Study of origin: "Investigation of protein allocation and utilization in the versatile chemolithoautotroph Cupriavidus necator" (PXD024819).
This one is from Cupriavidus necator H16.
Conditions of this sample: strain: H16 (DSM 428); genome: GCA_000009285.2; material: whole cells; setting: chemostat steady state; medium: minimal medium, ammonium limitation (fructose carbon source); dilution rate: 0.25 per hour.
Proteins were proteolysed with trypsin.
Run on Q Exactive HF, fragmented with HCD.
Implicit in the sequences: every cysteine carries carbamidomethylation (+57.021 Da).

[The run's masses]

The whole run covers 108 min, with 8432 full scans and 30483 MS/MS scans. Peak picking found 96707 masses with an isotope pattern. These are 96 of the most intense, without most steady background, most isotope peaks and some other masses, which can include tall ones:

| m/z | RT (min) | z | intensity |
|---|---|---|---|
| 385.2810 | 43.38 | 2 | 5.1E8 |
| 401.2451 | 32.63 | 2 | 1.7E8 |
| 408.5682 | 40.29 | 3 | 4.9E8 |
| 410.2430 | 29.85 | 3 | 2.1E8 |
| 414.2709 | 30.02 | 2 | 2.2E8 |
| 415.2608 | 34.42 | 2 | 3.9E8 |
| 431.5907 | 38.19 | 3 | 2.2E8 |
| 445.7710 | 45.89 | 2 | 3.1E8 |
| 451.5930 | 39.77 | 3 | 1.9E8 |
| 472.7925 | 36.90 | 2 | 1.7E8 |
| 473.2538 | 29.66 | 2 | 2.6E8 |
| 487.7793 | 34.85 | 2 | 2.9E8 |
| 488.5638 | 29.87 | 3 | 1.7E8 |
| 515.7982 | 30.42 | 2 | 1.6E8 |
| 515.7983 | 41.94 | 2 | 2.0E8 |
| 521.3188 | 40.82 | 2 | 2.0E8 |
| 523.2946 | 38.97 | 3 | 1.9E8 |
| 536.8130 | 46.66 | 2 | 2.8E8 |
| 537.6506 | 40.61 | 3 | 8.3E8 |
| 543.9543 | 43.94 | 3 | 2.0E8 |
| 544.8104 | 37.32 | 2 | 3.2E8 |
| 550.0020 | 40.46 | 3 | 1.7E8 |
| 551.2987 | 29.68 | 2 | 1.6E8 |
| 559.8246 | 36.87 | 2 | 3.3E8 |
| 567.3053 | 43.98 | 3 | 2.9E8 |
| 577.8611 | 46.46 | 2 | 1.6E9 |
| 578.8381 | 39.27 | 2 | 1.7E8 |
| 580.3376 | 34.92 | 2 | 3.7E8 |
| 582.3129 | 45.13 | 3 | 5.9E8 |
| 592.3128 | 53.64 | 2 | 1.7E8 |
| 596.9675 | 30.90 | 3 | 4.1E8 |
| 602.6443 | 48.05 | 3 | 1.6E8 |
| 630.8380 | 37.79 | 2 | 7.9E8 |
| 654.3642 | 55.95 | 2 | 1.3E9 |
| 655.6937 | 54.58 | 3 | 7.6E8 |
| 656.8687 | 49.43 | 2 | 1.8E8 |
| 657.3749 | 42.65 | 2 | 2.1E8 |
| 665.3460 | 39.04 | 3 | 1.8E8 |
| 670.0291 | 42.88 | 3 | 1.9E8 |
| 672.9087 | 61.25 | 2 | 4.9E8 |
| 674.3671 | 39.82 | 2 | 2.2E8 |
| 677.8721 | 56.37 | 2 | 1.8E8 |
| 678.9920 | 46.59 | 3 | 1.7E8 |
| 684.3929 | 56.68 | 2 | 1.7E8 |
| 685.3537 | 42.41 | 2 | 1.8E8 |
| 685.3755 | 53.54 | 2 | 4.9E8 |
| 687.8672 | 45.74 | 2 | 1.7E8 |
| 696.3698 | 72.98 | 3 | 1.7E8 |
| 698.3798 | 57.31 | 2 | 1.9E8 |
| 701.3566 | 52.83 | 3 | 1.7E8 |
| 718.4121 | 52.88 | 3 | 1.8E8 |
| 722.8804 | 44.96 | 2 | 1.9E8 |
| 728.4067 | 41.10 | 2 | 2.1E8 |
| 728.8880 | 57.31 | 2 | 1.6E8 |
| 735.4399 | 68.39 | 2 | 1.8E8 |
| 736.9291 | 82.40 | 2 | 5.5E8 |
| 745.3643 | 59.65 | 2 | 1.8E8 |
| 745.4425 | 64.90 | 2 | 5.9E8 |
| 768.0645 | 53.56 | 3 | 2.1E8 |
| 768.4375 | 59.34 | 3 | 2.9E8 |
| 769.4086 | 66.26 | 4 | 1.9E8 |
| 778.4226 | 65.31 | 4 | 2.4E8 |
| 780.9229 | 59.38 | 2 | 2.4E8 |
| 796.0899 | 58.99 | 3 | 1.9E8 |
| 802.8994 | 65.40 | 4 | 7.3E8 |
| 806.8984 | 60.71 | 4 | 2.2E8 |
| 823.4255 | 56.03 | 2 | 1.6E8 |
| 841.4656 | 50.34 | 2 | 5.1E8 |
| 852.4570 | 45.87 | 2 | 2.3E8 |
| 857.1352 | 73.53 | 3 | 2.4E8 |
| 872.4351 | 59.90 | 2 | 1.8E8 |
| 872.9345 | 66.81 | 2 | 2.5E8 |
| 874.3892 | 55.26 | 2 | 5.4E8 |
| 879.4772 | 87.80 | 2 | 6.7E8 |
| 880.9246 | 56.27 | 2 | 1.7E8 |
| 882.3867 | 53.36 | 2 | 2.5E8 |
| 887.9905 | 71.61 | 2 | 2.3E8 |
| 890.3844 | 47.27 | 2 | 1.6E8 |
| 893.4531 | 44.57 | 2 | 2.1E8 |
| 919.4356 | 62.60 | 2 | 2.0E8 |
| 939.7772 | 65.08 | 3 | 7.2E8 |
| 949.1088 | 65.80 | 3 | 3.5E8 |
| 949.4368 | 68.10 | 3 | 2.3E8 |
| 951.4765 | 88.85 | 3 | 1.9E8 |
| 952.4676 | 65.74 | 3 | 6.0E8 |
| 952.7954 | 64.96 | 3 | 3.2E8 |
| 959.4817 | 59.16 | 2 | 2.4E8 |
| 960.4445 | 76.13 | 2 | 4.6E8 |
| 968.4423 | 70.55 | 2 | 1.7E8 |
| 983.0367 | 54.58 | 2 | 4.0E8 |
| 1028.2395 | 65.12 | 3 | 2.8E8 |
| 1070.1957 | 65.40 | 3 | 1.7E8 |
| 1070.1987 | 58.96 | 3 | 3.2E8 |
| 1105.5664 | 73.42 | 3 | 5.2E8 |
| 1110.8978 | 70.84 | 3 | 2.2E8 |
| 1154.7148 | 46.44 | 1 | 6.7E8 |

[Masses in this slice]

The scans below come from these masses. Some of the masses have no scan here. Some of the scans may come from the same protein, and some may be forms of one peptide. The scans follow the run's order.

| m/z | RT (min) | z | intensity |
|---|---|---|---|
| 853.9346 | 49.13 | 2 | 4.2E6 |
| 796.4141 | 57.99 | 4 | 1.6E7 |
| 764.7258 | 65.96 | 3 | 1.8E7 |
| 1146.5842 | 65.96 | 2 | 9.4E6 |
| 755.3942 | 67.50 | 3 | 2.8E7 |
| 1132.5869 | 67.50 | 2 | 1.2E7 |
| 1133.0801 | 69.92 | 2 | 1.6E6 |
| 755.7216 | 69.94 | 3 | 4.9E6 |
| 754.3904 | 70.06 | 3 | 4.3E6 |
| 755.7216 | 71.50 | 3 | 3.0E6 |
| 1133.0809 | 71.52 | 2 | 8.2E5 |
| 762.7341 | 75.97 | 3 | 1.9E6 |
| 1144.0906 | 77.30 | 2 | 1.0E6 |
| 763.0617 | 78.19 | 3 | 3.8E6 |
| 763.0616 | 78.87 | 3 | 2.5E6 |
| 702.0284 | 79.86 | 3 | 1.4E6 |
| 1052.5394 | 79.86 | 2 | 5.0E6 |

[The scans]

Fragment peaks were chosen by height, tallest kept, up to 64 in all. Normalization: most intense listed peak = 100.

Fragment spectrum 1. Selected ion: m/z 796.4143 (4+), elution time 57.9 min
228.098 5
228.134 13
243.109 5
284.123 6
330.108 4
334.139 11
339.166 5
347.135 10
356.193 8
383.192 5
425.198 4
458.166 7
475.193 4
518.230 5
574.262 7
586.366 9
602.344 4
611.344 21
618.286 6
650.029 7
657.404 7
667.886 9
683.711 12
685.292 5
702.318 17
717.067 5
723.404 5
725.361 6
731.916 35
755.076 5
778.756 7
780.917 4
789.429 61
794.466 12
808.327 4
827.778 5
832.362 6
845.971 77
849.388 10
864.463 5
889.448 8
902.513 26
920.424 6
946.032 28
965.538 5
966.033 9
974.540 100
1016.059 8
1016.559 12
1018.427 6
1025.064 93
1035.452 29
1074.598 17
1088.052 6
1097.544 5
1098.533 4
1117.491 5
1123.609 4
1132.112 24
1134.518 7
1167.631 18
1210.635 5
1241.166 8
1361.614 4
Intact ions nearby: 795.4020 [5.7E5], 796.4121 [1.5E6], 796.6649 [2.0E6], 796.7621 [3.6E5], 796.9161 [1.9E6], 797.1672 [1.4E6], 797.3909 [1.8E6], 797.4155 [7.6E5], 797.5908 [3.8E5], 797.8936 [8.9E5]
Peak labels: 228.134 [b2]; 243.109 [int(NQ)]; 334.139 [int(FAD)]; 339.166 [b3-NH3]; 347.135 [int(QW(+31.99))]; 356.193 [b3]; 475.193 [int(QW(+31.99)Q)]; 574.262 [b4]; 586.366 [y6]; 602.344 [y12-H2O^2]; 611.344 [y12^2]; 650.029 [y19^3]; 657.404 [y7]; 667.886 [y13^2]; 683.711 [y20^3]; 685.292 [b5-NH3]; 702.318 [b5]; 723.404 [y14-NH3^2]; 731.916 [y14^2]; 755.076 [y22^3]; 778.756 [y23^3]; 780.917 [y15-NH3^2]; 789.429 [y15^2]; 794.466 [y8]; 827.778 [y24^3]; 832.362 [b6-NH3]; 845.971 [y16^2]; 849.388 [b6]; 902.513 [y17^2]; 920.424 [b7]; 946.032 [y18^2]; 965.538 [y19-H2O^2]; 966.033 [y19-NH3^2]; 974.540 [y19^2]; 1016.059 [y20-H2O^2]; 1016.559 [y20-NH3^2]; 1018.427 [b8-NH3]; 1025.064 [y20^2]; 1035.452 [b8]; 1074.598 [y21^2]; 1117.491 [b9-NH3]; 1132.112 [y22^2]; 1134.518 [b9]; 1167.631 [y23^2]; 1241.166 [y24^2]; 1361.614 [b12-H2O]
Call: LNQW(+31.99)QFADVTGSLIDQLGVRDHAAGVALR, 0.90
Protein: Alkyl hydroperoxide reductase C (H16_A1460, Q0KBM6)

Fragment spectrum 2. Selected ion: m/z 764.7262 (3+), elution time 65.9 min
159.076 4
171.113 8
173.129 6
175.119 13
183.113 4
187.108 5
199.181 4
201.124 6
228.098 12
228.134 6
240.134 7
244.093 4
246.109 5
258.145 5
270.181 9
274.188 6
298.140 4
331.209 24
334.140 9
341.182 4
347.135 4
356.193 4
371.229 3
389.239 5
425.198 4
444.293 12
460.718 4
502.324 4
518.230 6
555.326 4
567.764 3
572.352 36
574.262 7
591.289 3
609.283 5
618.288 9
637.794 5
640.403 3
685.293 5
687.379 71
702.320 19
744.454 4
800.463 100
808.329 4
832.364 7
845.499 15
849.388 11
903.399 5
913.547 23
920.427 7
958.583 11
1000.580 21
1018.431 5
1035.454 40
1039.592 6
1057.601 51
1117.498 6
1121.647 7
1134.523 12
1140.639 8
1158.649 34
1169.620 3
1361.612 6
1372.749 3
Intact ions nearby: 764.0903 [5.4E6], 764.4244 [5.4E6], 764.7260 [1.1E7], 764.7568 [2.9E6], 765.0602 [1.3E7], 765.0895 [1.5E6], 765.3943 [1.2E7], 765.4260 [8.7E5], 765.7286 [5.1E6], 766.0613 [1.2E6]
Compared with scan 1, this peptide measures about 890.47 Da lighter. Shared peaks include that scan's b2, b3, b4, b5, b6, b7, b8 and b9.
Peak labels: 159.076 [int(TG)]; 171.113 [int(LG)]; 173.129 [int(VT-CO)]; 175.119 [y1]; 183.113 [int(VT-H2O)]; 201.124 [int(VT)]; 228.098 [int(TGS-H2O)]; 228.134 [b2]; 240.134 [int(VTG-H2O)]; 244.093 [int(DQ)]; 246.109 [int(TGS)]; 258.145 [int(VTG)]; 270.181 [int(LGV)]; 274.188 [y2]; 331.209 [y3]; 334.140 [int(FAD)]; 347.135 [int(QW(+31.99))]; 356.193 [b3]; 371.229 [int(GSLI)]; 444.293 [y4]; 555.326 [y5-NH3]; 572.352 [y5]; 574.262 [b4]; 685.293 [b5-NH3]; 687.379 [y6]; 702.320 [b5]; 800.463 [y7]; 832.364 [b6-NH3]; 849.388 [b6]; 903.399 [b7-NH3]; 913.547 [y8]; 920.427 [b7]; 1000.580 [y9]; 1018.431 [b8-NH3]; 1035.454 [b8]; 1039.592 [y10-H2O]; 1057.601 [y10]; 1117.498 [b9-NH3]; 1134.523 [b9]; 1140.639 [y11-H2O]; 1158.649 [y11]; 1361.612 [b12-H2O]; 1372.749 [y13]
Call: LNQW(+31.99)QFADVTGSLIDQLGVR, 0.90
Protein: Alkyl hydroperoxide reductase C (H16_A1460, Q0KBM6)

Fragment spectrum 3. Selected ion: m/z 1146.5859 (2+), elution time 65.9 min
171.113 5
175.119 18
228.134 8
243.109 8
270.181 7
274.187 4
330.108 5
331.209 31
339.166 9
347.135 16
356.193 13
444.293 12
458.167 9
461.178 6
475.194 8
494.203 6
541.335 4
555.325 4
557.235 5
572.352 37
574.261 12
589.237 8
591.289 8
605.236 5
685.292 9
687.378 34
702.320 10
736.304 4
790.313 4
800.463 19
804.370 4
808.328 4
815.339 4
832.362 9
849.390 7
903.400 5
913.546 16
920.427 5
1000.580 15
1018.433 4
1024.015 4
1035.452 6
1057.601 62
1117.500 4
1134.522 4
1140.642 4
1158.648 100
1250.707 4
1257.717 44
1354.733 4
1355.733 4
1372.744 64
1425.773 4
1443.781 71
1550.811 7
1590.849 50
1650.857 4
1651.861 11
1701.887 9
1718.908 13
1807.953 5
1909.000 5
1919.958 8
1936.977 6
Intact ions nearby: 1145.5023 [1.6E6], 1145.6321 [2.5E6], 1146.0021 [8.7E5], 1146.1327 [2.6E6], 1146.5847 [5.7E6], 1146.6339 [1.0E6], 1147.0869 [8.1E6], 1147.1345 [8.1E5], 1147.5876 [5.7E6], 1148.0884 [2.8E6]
Same neutral mass as scan 2, in a different charge state and at about the same time. The peaks in common include that scan's y5, y6, y7, y8, y9, y10, y11 and y13.
Peak labels: 171.113 [int(LG)]; 175.119 [y1]; 228.134 [b2]; 243.109 [int(NQ)]; 270.181 [int(LGV)]; 274.187 [y2]; 331.209 [y3]; 339.166 [b3-NH3]; 347.135 [int(QW(+31.99))]; 356.193 [b3]; 444.293 [y4]; 461.178 [int(NQW(+31.99))]; 475.194 [int(QW(+31.99)Q)]; 494.203 [int(W(+31.99)QF)]; 555.325 [y5-NH3]; 557.235 [b4-NH3]; 572.352 [y5]; 574.261 [b4]; 589.237 [int(NQW(+31.99)Q)]; 685.292 [b5-NH3]; 687.378 [y6]; 702.320 [b5]; 800.463 [y7]; 832.362 [b6-NH3]; 849.390 [b6]; 903.400 [b7-NH3]; 913.546 [y8]; 920.427 [b7]; 1000.580 [y9]; 1018.433 [b8-NH3]; 1024.015 [y18-H2O^2]; 1035.452 [b8]; 1057.601 [y10]; 1117.500 [b9-NH3]; 1134.522 [b9]; 1140.642 [y11-H2O]; 1158.648 [y11]; 1257.717 [y12]; 1354.733 [y13-H2O]; 1355.733 [y13-H2O+i]; 1372.744 [y13]; 1425.773 [y14-H2O]; 1443.781 [y14]; 1590.849 [y15]; 1701.887 [y16-NH3]; 1718.908 [y16]; 1919.958 [y17-NH3]; 1936.977 [y17]
Call: LNQW(+31.99)QFADVTGSLIDQLGVR, 0.90
Protein: Alkyl hydroperoxide reductase C (H16_A1460, Q0KBM6)

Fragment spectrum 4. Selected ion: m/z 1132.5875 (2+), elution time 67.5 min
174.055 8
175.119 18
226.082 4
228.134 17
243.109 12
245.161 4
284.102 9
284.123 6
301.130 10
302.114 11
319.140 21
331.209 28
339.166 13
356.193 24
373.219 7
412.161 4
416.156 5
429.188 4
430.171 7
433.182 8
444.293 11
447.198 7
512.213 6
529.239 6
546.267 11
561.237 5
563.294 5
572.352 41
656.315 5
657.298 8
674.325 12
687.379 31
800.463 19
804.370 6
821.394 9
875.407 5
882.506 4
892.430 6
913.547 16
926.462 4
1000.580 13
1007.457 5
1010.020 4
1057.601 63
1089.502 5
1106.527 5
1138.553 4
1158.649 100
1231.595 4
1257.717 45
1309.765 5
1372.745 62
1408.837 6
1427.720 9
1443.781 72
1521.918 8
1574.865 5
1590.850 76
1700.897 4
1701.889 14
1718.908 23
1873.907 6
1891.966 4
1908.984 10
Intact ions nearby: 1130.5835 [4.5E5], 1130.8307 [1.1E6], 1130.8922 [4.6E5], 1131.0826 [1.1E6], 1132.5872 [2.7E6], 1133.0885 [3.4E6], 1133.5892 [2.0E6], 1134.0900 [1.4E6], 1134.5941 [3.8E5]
Relative to scan 2, this peptide measures about 28.00 Da lighter. Recurring here: scan 2's y5, y6, y7, y8, y9, y10, y11 and y13. Moved by the same mass: scan 2's b4 to 546.267, b5 to 674.325, b6 to 821.394, b7 to 892.430, b8 to 1007.457.
Peak labels: 175.119 [y1]; 228.134 [b2]; 243.109 [int(NQ)]; 319.140 [int(QW(+3.99))]; 331.209 [y3]; 339.166 [b3-NH3]; 356.193 [b3]; 433.182 [int(NQW(+3.99))]; 444.293 [y4]; 447.198 [int(QW(+3.99)Q)]; 529.239 [b4-NH3]; 546.267 [b4]; 572.352 [y5]; 656.315 [b5-H2O]; 657.298 [b5-NH3]; 674.325 [b5]; 687.379 [y6]; 800.463 [y7]; 804.370 [b6-NH3]; 821.394 [b6]; 875.407 [b7-NH3]; 892.430 [b7]; 913.547 [y8]; 1000.580 [y9]; 1007.457 [b8]; 1010.020 [y18-H2O^2]; 1057.601 [y10]; 1089.502 [b9-NH3]; 1106.527 [b9]; 1158.649 [y11]; 1257.717 [y12]; 1372.745 [y13]; 1443.781 [y14]; 1590.850 [y15]; 1700.897 [y16-H2O]; 1701.889 [y16-NH3]; 1718.908 [y16]; 1891.966 [y17-NH3]; 1908.984 [y17]
Call: LNQW(+3.99)QFADVTGSLIDQLGVR, 0.90
Protein: Alkyl hydroperoxide reductase C (H16_A1460, Q0KBM6)

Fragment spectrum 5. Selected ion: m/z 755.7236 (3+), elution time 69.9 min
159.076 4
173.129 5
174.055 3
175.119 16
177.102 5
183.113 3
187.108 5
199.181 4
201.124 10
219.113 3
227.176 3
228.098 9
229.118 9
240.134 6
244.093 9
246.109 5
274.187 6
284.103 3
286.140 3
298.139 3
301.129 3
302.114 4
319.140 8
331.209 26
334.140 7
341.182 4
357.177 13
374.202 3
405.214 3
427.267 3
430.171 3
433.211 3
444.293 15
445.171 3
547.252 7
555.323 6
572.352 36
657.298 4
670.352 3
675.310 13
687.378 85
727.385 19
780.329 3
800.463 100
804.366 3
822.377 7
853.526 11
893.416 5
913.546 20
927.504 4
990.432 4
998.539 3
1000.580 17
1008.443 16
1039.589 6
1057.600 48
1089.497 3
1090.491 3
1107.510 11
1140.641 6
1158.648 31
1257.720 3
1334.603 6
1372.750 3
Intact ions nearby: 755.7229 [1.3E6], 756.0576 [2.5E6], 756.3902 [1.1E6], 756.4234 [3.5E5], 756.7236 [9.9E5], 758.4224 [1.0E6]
Peak labels: 159.076 [int(TG)]; 175.119 [y1]; 199.181 [int(LI-CO)]; 201.124 [a2]; 219.113 [int(FA)]; 227.176 [int(LI)]; 228.098 [int(TGS-H2O)]; 229.118 [b2]; 244.093 [int(DQ)]; 246.109 [int(TGS)]; 274.187 [y2]; 286.140 [int(ADV)]; 319.140 [int(QW(+3.99))]; 331.209 [y3]; 334.140 [int(FAD)]; 357.177 [b3]; 427.267 [y4-NH3]; 433.211 [int(FADV)]; 444.293 [y4]; 547.252 [b4]; 555.323 [y5-NH3]; 572.352 [y5]; 657.298 [b5-H2O]; 670.352 [y6-NH3]; 675.310 [b5]; 687.378 [y6]; 800.463 [y7]; 804.366 [b6-H2O]; 822.377 [b6]; 893.416 [b7]; 913.546 [y8]; 990.432 [b8-H2O]; 1000.580 [y9]; 1008.443 [b8]; 1039.589 [y10-H2O]; 1057.600 [y10]; 1089.497 [b9-H2O]; 1090.491 [b9-NH3]; 1107.510 [b9]; 1140.641 [y11-H2O]; 1158.648 [y11]; 1257.720 [y12]; 1334.603 [b12-H2O]; 1372.750 [y13]
Call: LDQW(+3.99)QFADVTGSLIDQLGVR, 0.90
Protein: Alkyl hydroperoxide reductase C (H16_A1460, Q0KBM6) (or a close relative)

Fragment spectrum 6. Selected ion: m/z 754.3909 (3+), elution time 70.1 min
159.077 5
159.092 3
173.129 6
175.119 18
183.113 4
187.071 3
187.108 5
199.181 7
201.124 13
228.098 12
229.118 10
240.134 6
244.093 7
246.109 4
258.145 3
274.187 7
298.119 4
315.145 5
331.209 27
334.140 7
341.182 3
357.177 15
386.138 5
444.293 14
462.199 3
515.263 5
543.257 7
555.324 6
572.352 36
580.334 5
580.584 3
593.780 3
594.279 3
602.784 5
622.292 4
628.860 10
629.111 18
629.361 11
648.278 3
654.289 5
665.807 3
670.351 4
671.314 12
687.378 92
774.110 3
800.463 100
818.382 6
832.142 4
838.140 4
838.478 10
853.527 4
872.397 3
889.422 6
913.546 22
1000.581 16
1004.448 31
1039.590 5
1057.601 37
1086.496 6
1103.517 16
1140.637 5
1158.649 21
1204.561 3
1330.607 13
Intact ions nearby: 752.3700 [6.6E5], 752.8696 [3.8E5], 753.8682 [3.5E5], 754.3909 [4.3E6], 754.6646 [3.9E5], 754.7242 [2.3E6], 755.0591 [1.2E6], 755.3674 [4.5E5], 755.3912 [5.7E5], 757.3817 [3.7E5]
Relative to scan 5, this peptide measures about 4.00 Da lighter. Recurring here: scan 5's y4, y5, y6, y7, y8, y9, y10 and y11. Moved by the same mass: that scan's b4 to 543.257, b5 to 671.314, b6 to 818.382, b7 to 889.422, b8 to 1004.448.
Peak labels: 159.077 [int(TG)]; 159.092 [imm(W)]; 175.119 [y1]; 187.071 [int(AD)]; 201.124 [a2]; 228.098 [int(TGS-H2O)]; 229.118 [b2]; 240.134 [int(VTG-H2O)]; 244.093 [int(DQ)]; 246.109 [int(TGS)]; 258.145 [int(VTG)]; 274.187 [y2]; 315.145 [int(QW)]; 331.209 [y3]; 334.140 [int(FAD)]; 357.177 [b3]; 444.293 [y4]; 462.199 [int(QFAD)]; 515.263 [a4]; 543.257 [b4]; 555.324 [y5-NH3]; 572.352 [y5]; 629.361 [y12^2]; 654.289 [b5-NH3]; 670.351 [y6-NH3]; 671.314 [b5]; 687.378 [y6]; 800.463 [y7]; 818.382 [b6]; 872.397 [b7-NH3]; 889.422 [b7]; 913.546 [y8]; 1000.581 [y9]; 1004.448 [b8]; 1039.590 [y10-H2O]; 1057.601 [y10]; 1086.496 [b9-NH3]; 1103.517 [b9]; 1140.637 [y11-H2O]; 1158.649 [y11]; 1204.561 [b10]; 1330.607 [b12-H2O]
Call: LDQWQFADVTGSLIDQLGVR, 0.99
Protein: Alkyl hydroperoxide reductase C (H16_A1460, Q0KBM6) (or a close relative)

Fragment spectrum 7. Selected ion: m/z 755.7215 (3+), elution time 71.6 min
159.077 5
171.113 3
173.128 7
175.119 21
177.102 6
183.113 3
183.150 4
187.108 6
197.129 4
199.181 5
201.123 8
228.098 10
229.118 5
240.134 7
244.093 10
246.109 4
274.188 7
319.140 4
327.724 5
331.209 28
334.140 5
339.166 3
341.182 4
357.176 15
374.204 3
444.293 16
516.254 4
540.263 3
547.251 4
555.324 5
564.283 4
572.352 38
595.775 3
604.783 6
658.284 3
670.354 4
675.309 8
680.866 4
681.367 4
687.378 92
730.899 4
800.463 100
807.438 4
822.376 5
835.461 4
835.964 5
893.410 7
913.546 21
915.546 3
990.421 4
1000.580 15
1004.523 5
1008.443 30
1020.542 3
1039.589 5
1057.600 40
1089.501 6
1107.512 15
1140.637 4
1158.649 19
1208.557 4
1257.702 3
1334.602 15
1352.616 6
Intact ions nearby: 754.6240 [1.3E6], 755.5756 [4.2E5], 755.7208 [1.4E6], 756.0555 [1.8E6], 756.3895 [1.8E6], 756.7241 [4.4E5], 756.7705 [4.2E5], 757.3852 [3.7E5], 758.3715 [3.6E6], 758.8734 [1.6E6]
The same precursor as scan 5, but 2 min later. Recurring here: that scan's y4, y5, y6, y7, y8, y9, y10 and y11.
Peak labels: 159.077 [int(TG)]; 171.113 [int(LG)]; 175.119 [y1]; 201.123 [a2]; 228.098 [int(TGS-H2O)]; 229.118 [b2]; 244.093 [int(DQ)]; 246.109 [int(TGS)]; 274.188 [y2]; 319.140 [int(QW(+3.99))]; 331.209 [y3]; 334.140 [int(FAD)]; 339.166 [b3-H2O]; 357.176 [b3]; 444.293 [y4]; 547.251 [b4]; 555.324 [y5-NH3]; 572.352 [y5]; 658.284 [b5-NH3]; 670.354 [y6-NH3]; 675.309 [b5]; 687.378 [y6]; 800.463 [y7]; 822.376 [b6]; 893.410 [b7]; 913.546 [y8]; 1000.580 [y9]; 1008.443 [b8]; 1039.589 [y10-H2O]; 1057.600 [y10]; 1089.501 [b9-H2O]; 1107.512 [b9]; 1140.637 [y11-H2O]; 1158.649 [y11]; 1208.557 [b10]; 1334.602 [b12-H2O]; 1352.616 [b12]
Call: LDQW(+3.99)QFADVTGSLIDQLGVR, 0.90
Protein: Alkyl hydroperoxide reductase C (H16_A1460, Q0KBM6) (or a close relative)

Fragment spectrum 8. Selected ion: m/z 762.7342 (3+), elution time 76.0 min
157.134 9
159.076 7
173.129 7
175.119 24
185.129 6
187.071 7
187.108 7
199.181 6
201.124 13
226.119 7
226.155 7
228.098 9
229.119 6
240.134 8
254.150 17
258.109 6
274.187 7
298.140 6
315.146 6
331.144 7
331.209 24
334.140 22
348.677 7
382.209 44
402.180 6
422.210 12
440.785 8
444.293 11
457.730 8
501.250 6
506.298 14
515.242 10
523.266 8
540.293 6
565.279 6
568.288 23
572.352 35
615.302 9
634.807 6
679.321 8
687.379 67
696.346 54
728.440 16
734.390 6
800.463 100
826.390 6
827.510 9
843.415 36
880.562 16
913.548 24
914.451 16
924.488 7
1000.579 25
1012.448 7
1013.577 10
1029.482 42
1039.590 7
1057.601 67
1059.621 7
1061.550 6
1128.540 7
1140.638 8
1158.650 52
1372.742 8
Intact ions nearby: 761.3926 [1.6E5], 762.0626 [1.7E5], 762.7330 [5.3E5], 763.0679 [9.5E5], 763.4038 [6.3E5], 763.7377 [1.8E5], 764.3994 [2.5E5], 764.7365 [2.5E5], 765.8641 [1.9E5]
Compared with scan 2, the neutral mass is about 5.98 Da lighter. Shared peaks include that scan's y5, y6, y7, y8, y9, y10, y11 and y13. Shifted by that mass: scan 2's b4 to 568.288, b5 to 696.346, b6 to 843.415, b7 to 914.451, b8 to 1029.482.
Peak labels: 159.076 [int(TG)]; 173.129 [int(VT-CO)]; 175.119 [y1]; 187.071 [int(AD)]; 201.124 [int(VT)]; 226.155 [a2]; 229.119 [int(ID)]; 254.150 [b2]; 274.187 [y2]; 315.146 [int(QW)]; 331.209 [y3]; 334.140 [int(FAD)]; 382.209 [b3]; 444.293 [y4]; 540.293 [a4]; 568.288 [b4]; 572.352 [y5]; 679.321 [b5-NH3]; 687.379 [y6]; 696.346 [b5]; 800.463 [y7]; 826.390 [b6-NH3]; 843.415 [b6]; 913.548 [y8]; 914.451 [b7]; 1000.579 [y9]; 1012.448 [b8-NH3]; 1029.482 [b8]; 1039.590 [y10-H2O]; 1057.601 [y10]; 1128.540 [b9]; 1140.638 [y11-H2O]; 1158.650 [y11]; 1372.742 [y13]
Call: (+26.02)-LNQWQFADVTGSLIDQLGVR, 0.80 / none of these, 0.20
Protein: Alkyl hydroperoxide reductase C (H16_A1460, Q0KBM6), if the peptide is right

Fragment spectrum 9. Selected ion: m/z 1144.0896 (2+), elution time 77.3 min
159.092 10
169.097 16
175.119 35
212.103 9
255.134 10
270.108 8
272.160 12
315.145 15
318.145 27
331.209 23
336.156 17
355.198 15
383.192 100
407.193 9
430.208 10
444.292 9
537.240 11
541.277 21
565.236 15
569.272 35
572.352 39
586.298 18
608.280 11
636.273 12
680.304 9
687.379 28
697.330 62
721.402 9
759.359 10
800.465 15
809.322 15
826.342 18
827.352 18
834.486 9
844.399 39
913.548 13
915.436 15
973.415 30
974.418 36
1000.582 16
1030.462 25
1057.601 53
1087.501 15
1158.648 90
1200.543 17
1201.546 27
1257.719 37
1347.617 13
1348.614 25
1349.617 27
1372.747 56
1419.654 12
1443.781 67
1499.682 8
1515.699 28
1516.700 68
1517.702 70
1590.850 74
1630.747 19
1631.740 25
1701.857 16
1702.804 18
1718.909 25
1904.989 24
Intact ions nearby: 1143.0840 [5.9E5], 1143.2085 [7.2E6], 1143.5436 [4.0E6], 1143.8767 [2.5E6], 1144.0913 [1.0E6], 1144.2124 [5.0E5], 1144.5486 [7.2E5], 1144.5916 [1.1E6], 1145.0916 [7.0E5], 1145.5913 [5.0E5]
Against scan 6, the neutral mass is about 26.01 Da heavier. The peaks in common include scan 6's y4, y5, y6, y7, y8, y9, y10 and y11. Moved by the same mass: scan 6's b2 to 255.134, b3 to 383.192, b4 to 569.272, b5 to 697.330, b6 to 844.399.
Peak labels: 159.092 [imm(W)]; 175.119 [y1]; 255.134 [b2]; 315.145 [int(QW)]; 331.209 [y3]; 355.198 [a3]; 383.192 [b3]; 444.292 [y4]; 541.277 [a4]; 569.272 [b4]; 572.352 [y5]; 680.304 [b5-NH3]; 687.379 [y6]; 697.330 [b5]; 800.465 [y7]; 844.399 [b6]; 913.548 [y8]; 915.436 [b7]; 1000.582 [y9]; 1030.462 [b8]; 1057.601 [y10]; 1158.648 [y11]; 1257.719 [y12]; 1372.747 [y13]; 1443.781 [y14]; 1590.850 [y15]; 1718.909 [y16]; 1904.989 [y17]
Call: (+26.02)-LDQWQFADVTGSLIDQLGVR, 0.85 / none of these, 0.15
Protein: Alkyl hydroperoxide reductase C (H16_A1460, Q0KBM6) (or a close relative)

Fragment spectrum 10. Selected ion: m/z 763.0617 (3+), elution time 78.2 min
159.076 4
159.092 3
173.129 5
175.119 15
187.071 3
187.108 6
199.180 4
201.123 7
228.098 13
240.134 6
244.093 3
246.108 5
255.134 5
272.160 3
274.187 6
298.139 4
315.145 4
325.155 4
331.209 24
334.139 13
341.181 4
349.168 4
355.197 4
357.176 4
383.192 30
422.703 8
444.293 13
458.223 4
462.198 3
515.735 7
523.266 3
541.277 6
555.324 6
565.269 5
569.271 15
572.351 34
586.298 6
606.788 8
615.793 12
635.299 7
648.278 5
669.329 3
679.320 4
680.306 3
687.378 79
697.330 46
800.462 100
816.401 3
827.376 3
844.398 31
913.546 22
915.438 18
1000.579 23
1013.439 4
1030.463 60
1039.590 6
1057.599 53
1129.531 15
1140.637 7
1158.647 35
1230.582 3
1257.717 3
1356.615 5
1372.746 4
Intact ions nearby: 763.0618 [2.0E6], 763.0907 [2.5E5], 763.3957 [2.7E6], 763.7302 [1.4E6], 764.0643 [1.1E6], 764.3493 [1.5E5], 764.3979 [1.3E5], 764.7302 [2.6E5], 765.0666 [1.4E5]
The same neutral mass as scan 9, at another charge. Shared peaks include scan 9's y6, y7, y8, y9, y10, y11, y12 and y13.
Peak labels: 159.076 [int(TG)]; 159.092 [imm(W)]; 173.129 [int(VT-CO)]; 175.119 [y1]; 187.071 [int(AD)]; 201.123 [int(VT)]; 228.098 [int(TGS-H2O)]; 244.093 [int(DQ)]; 246.108 [int(TGS)]; 255.134 [b2]; 274.187 [y2]; 315.145 [int(QW)]; 331.209 [y3]; 334.139 [int(FAD)]; 355.197 [a3]; 357.176 [int(IDQ)]; 383.192 [b3]; 444.293 [y4]; 462.198 [int(QFAD)]; 541.277 [a4]; 555.324 [y5-NH3]; 569.271 [b4]; 572.351 [y5]; 679.320 [b5-H2O]; 680.306 [b5-NH3]; 687.378 [y6]; 697.330 [b5]; 800.462 [y7]; 816.401 [a6]; 827.376 [b6-NH3]; 844.398 [b6]; 913.546 [y8]; 915.438 [b7]; 1000.579 [y9]; 1013.439 [b8-NH3]; 1030.463 [b8]; 1039.590 [y10-H2O]; 1057.599 [y10]; 1129.531 [b9]; 1140.637 [y11-H2O]; 1158.647 [y11]; 1230.582 [b10]; 1257.717 [y12]; 1356.615 [b12-H2O]; 1372.746 [y13]
Call: (+26.02)-LDQWQFADVTGSLIDQLGVR, 0.55 / none of these, 0.45
Protein: Alkyl hydroperoxide reductase C (H16_A1460, Q0KBM6) (or a close relative), if the peptide is right

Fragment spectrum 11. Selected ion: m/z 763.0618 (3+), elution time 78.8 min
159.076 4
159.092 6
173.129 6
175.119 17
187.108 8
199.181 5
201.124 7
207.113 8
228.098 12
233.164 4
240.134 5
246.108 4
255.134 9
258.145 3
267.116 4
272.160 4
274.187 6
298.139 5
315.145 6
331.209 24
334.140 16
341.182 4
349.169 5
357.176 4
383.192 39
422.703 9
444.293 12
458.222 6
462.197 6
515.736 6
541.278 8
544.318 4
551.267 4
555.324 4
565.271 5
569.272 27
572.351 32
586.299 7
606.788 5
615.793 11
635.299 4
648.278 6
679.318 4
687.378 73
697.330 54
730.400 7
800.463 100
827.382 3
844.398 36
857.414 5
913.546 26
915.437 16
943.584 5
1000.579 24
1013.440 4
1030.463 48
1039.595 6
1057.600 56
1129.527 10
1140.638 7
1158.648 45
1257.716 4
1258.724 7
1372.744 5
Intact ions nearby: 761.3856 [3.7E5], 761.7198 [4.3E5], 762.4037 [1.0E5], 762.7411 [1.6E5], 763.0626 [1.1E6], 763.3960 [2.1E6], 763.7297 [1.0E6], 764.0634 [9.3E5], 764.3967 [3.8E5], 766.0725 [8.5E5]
Same neutral mass as scan 9, in a different charge state. The peaks in common include that scan's y6, y7, y8, y9, y10, y11, y12 and y13.
Peak labels: 159.076 [int(TG)]; 159.092 [imm(W)]; 173.129 [int(VT-CO)]; 175.119 [y1]; 201.124 [int(VT)]; 228.098 [int(TGS-H2O)]; 240.134 [int(VTG-H2O)]; 246.108 [int(TGS)]; 255.134 [b2]; 258.145 [int(VTG)]; 274.187 [y2]; 315.145 [int(QW)]; 331.209 [y3]; 334.140 [int(FAD)]; 357.176 [int(IDQ)]; 383.192 [b3]; 444.293 [y4]; 462.197 [int(QFAD)]; 541.278 [a4]; 551.267 [b4-H2O]; 555.324 [y5-NH3]; 569.272 [b4]; 572.351 [y5]; 679.318 [b5-H2O]; 687.378 [y6]; 697.330 [b5]; 800.463 [y7]; 844.398 [b6]; 913.546 [y8]; 915.437 [b7]; 1000.579 [y9]; 1013.440 [b8-NH3]; 1030.463 [b8]; 1039.595 [y10-H2O]; 1057.600 [y10]; 1129.527 [b9]; 1140.638 [y11-H2O]; 1158.648 [y11]; 1257.716 [y12]; 1372.744 [y13]
Call: (+26.02)-LDQWQFADVTGSLIDQLGVR, 0.80 / none of these, 0.20
Protein: Alkyl hydroperoxide reductase C (H16_A1460, Q0KBM6) (or a close relative), if the peptide is right

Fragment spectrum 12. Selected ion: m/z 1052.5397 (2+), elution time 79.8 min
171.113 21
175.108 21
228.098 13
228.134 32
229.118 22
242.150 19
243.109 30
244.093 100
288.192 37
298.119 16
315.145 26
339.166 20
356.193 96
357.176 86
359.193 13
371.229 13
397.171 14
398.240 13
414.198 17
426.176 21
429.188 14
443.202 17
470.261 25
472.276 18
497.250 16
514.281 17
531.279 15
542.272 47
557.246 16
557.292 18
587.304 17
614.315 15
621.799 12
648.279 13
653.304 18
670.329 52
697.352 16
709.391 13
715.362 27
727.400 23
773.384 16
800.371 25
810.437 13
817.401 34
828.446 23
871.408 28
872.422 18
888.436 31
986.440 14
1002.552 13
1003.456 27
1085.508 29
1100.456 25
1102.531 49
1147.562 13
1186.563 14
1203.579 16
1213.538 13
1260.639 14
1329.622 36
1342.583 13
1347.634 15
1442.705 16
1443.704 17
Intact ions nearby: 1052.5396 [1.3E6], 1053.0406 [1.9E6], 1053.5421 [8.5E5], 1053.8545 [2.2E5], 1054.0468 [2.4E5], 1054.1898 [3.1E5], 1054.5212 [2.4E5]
Peak labels: 171.113 [int(LG)]; 175.108 [y2]; 228.134 [b2]; 229.118 [int(ID)]; 242.150 [int(QL)]; 243.109 [int(NQ)]; 244.093 [int(DQ)]; 288.192 [y3]; 315.145 [int(QW)]; 339.166 [b3-NH3]; 356.193 [b3]; 357.176 [int(IDQ)]; 359.193 [int(TGSL)]; 371.229 [int(GSLI)]; 398.240 [y4-H2O]; 414.198 [int(DQLG)]; 429.188 [int(NQW)]; 443.202 [int(QWQ)]; 470.261 [int(LIDQ)]; 514.281 [a4]; 531.279 [y5]; 542.272 [b4]; 557.246 [int(NQWQ)]; 653.304 [b5-NH3]; 670.329 [b5]; 800.371 [b6-NH3]; 817.401 [b6]; 871.408 [b7-NH3]; 888.436 [b7]; 986.440 [b8-NH3]; 1002.552 [y10]; 1003.456 [b8]; 1085.508 [b9-NH3]; 1102.531 [b9]; 1186.563 [b10-NH3]; 1203.579 [b10]; 1329.622 [b12-H2O]; 1347.634 [b12]; 1442.705 [b13-H2O]; 1443.704 [b13-H2O+i]
Call: LNQWQFADVTGSLIDQLGV, 0.99
Protein: Alkyl hydroperoxide reductase C (H16_A1460, Q0KBM6)

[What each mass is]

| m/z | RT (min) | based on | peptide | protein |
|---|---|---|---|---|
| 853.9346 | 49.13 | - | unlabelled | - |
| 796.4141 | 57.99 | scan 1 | LNQW(+31.99)QFADVTGSLIDQLGVRDHAAGVALR | Alkyl hydroperoxide reductase C (Q0KBM6) |
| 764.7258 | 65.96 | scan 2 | LNQW(+31.99)QFADVTGSLIDQLGVR | Alkyl hydroperoxide reductase C (Q0KBM6) |
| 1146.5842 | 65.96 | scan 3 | LNQW(+31.99)QFADVTGSLIDQLGVR | Alkyl hydroperoxide reductase C (Q0KBM6) |
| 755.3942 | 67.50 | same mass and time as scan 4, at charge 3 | LNQW(+3.99)QFADVTGSLIDQLGVR | Alkyl hydroperoxide reductase C (Q0KBM6) |
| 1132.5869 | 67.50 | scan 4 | LNQW(+3.99)QFADVTGSLIDQLGVR | Alkyl hydroperoxide reductase C (Q0KBM6) |
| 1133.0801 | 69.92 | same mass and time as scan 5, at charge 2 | LDQW(+3.99)QFADVTGSLIDQLGVR | Alkyl hydroperoxide reductase C (Q0KBM6) (or a close relative) |
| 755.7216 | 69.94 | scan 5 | LDQW(+3.99)QFADVTGSLIDQLGVR | Alkyl hydroperoxide reductase C (Q0KBM6) (or a close relative) |
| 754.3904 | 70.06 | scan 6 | LDQWQFADVTGSLIDQLGVR | Alkyl hydroperoxide reductase C (Q0KBM6) (or a close relative) |
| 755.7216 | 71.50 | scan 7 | LDQW(+3.99)QFADVTGSLIDQLGVR | Alkyl hydroperoxide reductase C (Q0KBM6) (or a close relative) |
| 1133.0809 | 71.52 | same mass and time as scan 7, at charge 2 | LDQW(+3.99)QFADVTGSLIDQLGVR | Alkyl hydroperoxide reductase C (Q0KBM6) (or a close relative) |
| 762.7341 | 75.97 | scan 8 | (+26.02)-LNQWQFADVTGSLIDQLGVR (uncertain) | Alkyl hydroperoxide reductase C (Q0KBM6), if the peptide is right |
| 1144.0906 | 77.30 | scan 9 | (+26.02)-LDQWQFADVTGSLIDQLGVR | Alkyl hydroperoxide reductase C (Q0KBM6) (or a close relative) |
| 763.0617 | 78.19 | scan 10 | (+26.02)-LDQWQFADVTGSLIDQLGVR (uncertain) | Alkyl hydroperoxide reductase C (Q0KBM6) (or a close relative), if the peptide is right |
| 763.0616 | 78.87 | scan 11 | (+26.02)-LDQWQFADVTGSLIDQLGVR (uncertain) | Alkyl hydroperoxide reductase C (Q0KBM6) (or a close relative), if the peptide is right |
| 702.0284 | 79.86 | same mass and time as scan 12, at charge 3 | LNQWQFADVTGSLIDQLGV | Alkyl hydroperoxide reductase C (Q0KBM6) |
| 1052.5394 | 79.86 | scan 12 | LNQWQFADVTGSLIDQLGV | Alkyl hydroperoxide reductase C (Q0KBM6) |

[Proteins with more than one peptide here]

- Scans 1, 2, 3, 4, 5, 6, 7, 9 and 12: 4 peptides of Alkyl hydroperoxide reductase C (H16_A1460, Q0KBM6). These scans cover residues 102-130 of its 182 residues. 1 of the peptides could also come from a close relative. Scans 8, 10 and 11 may belong here too.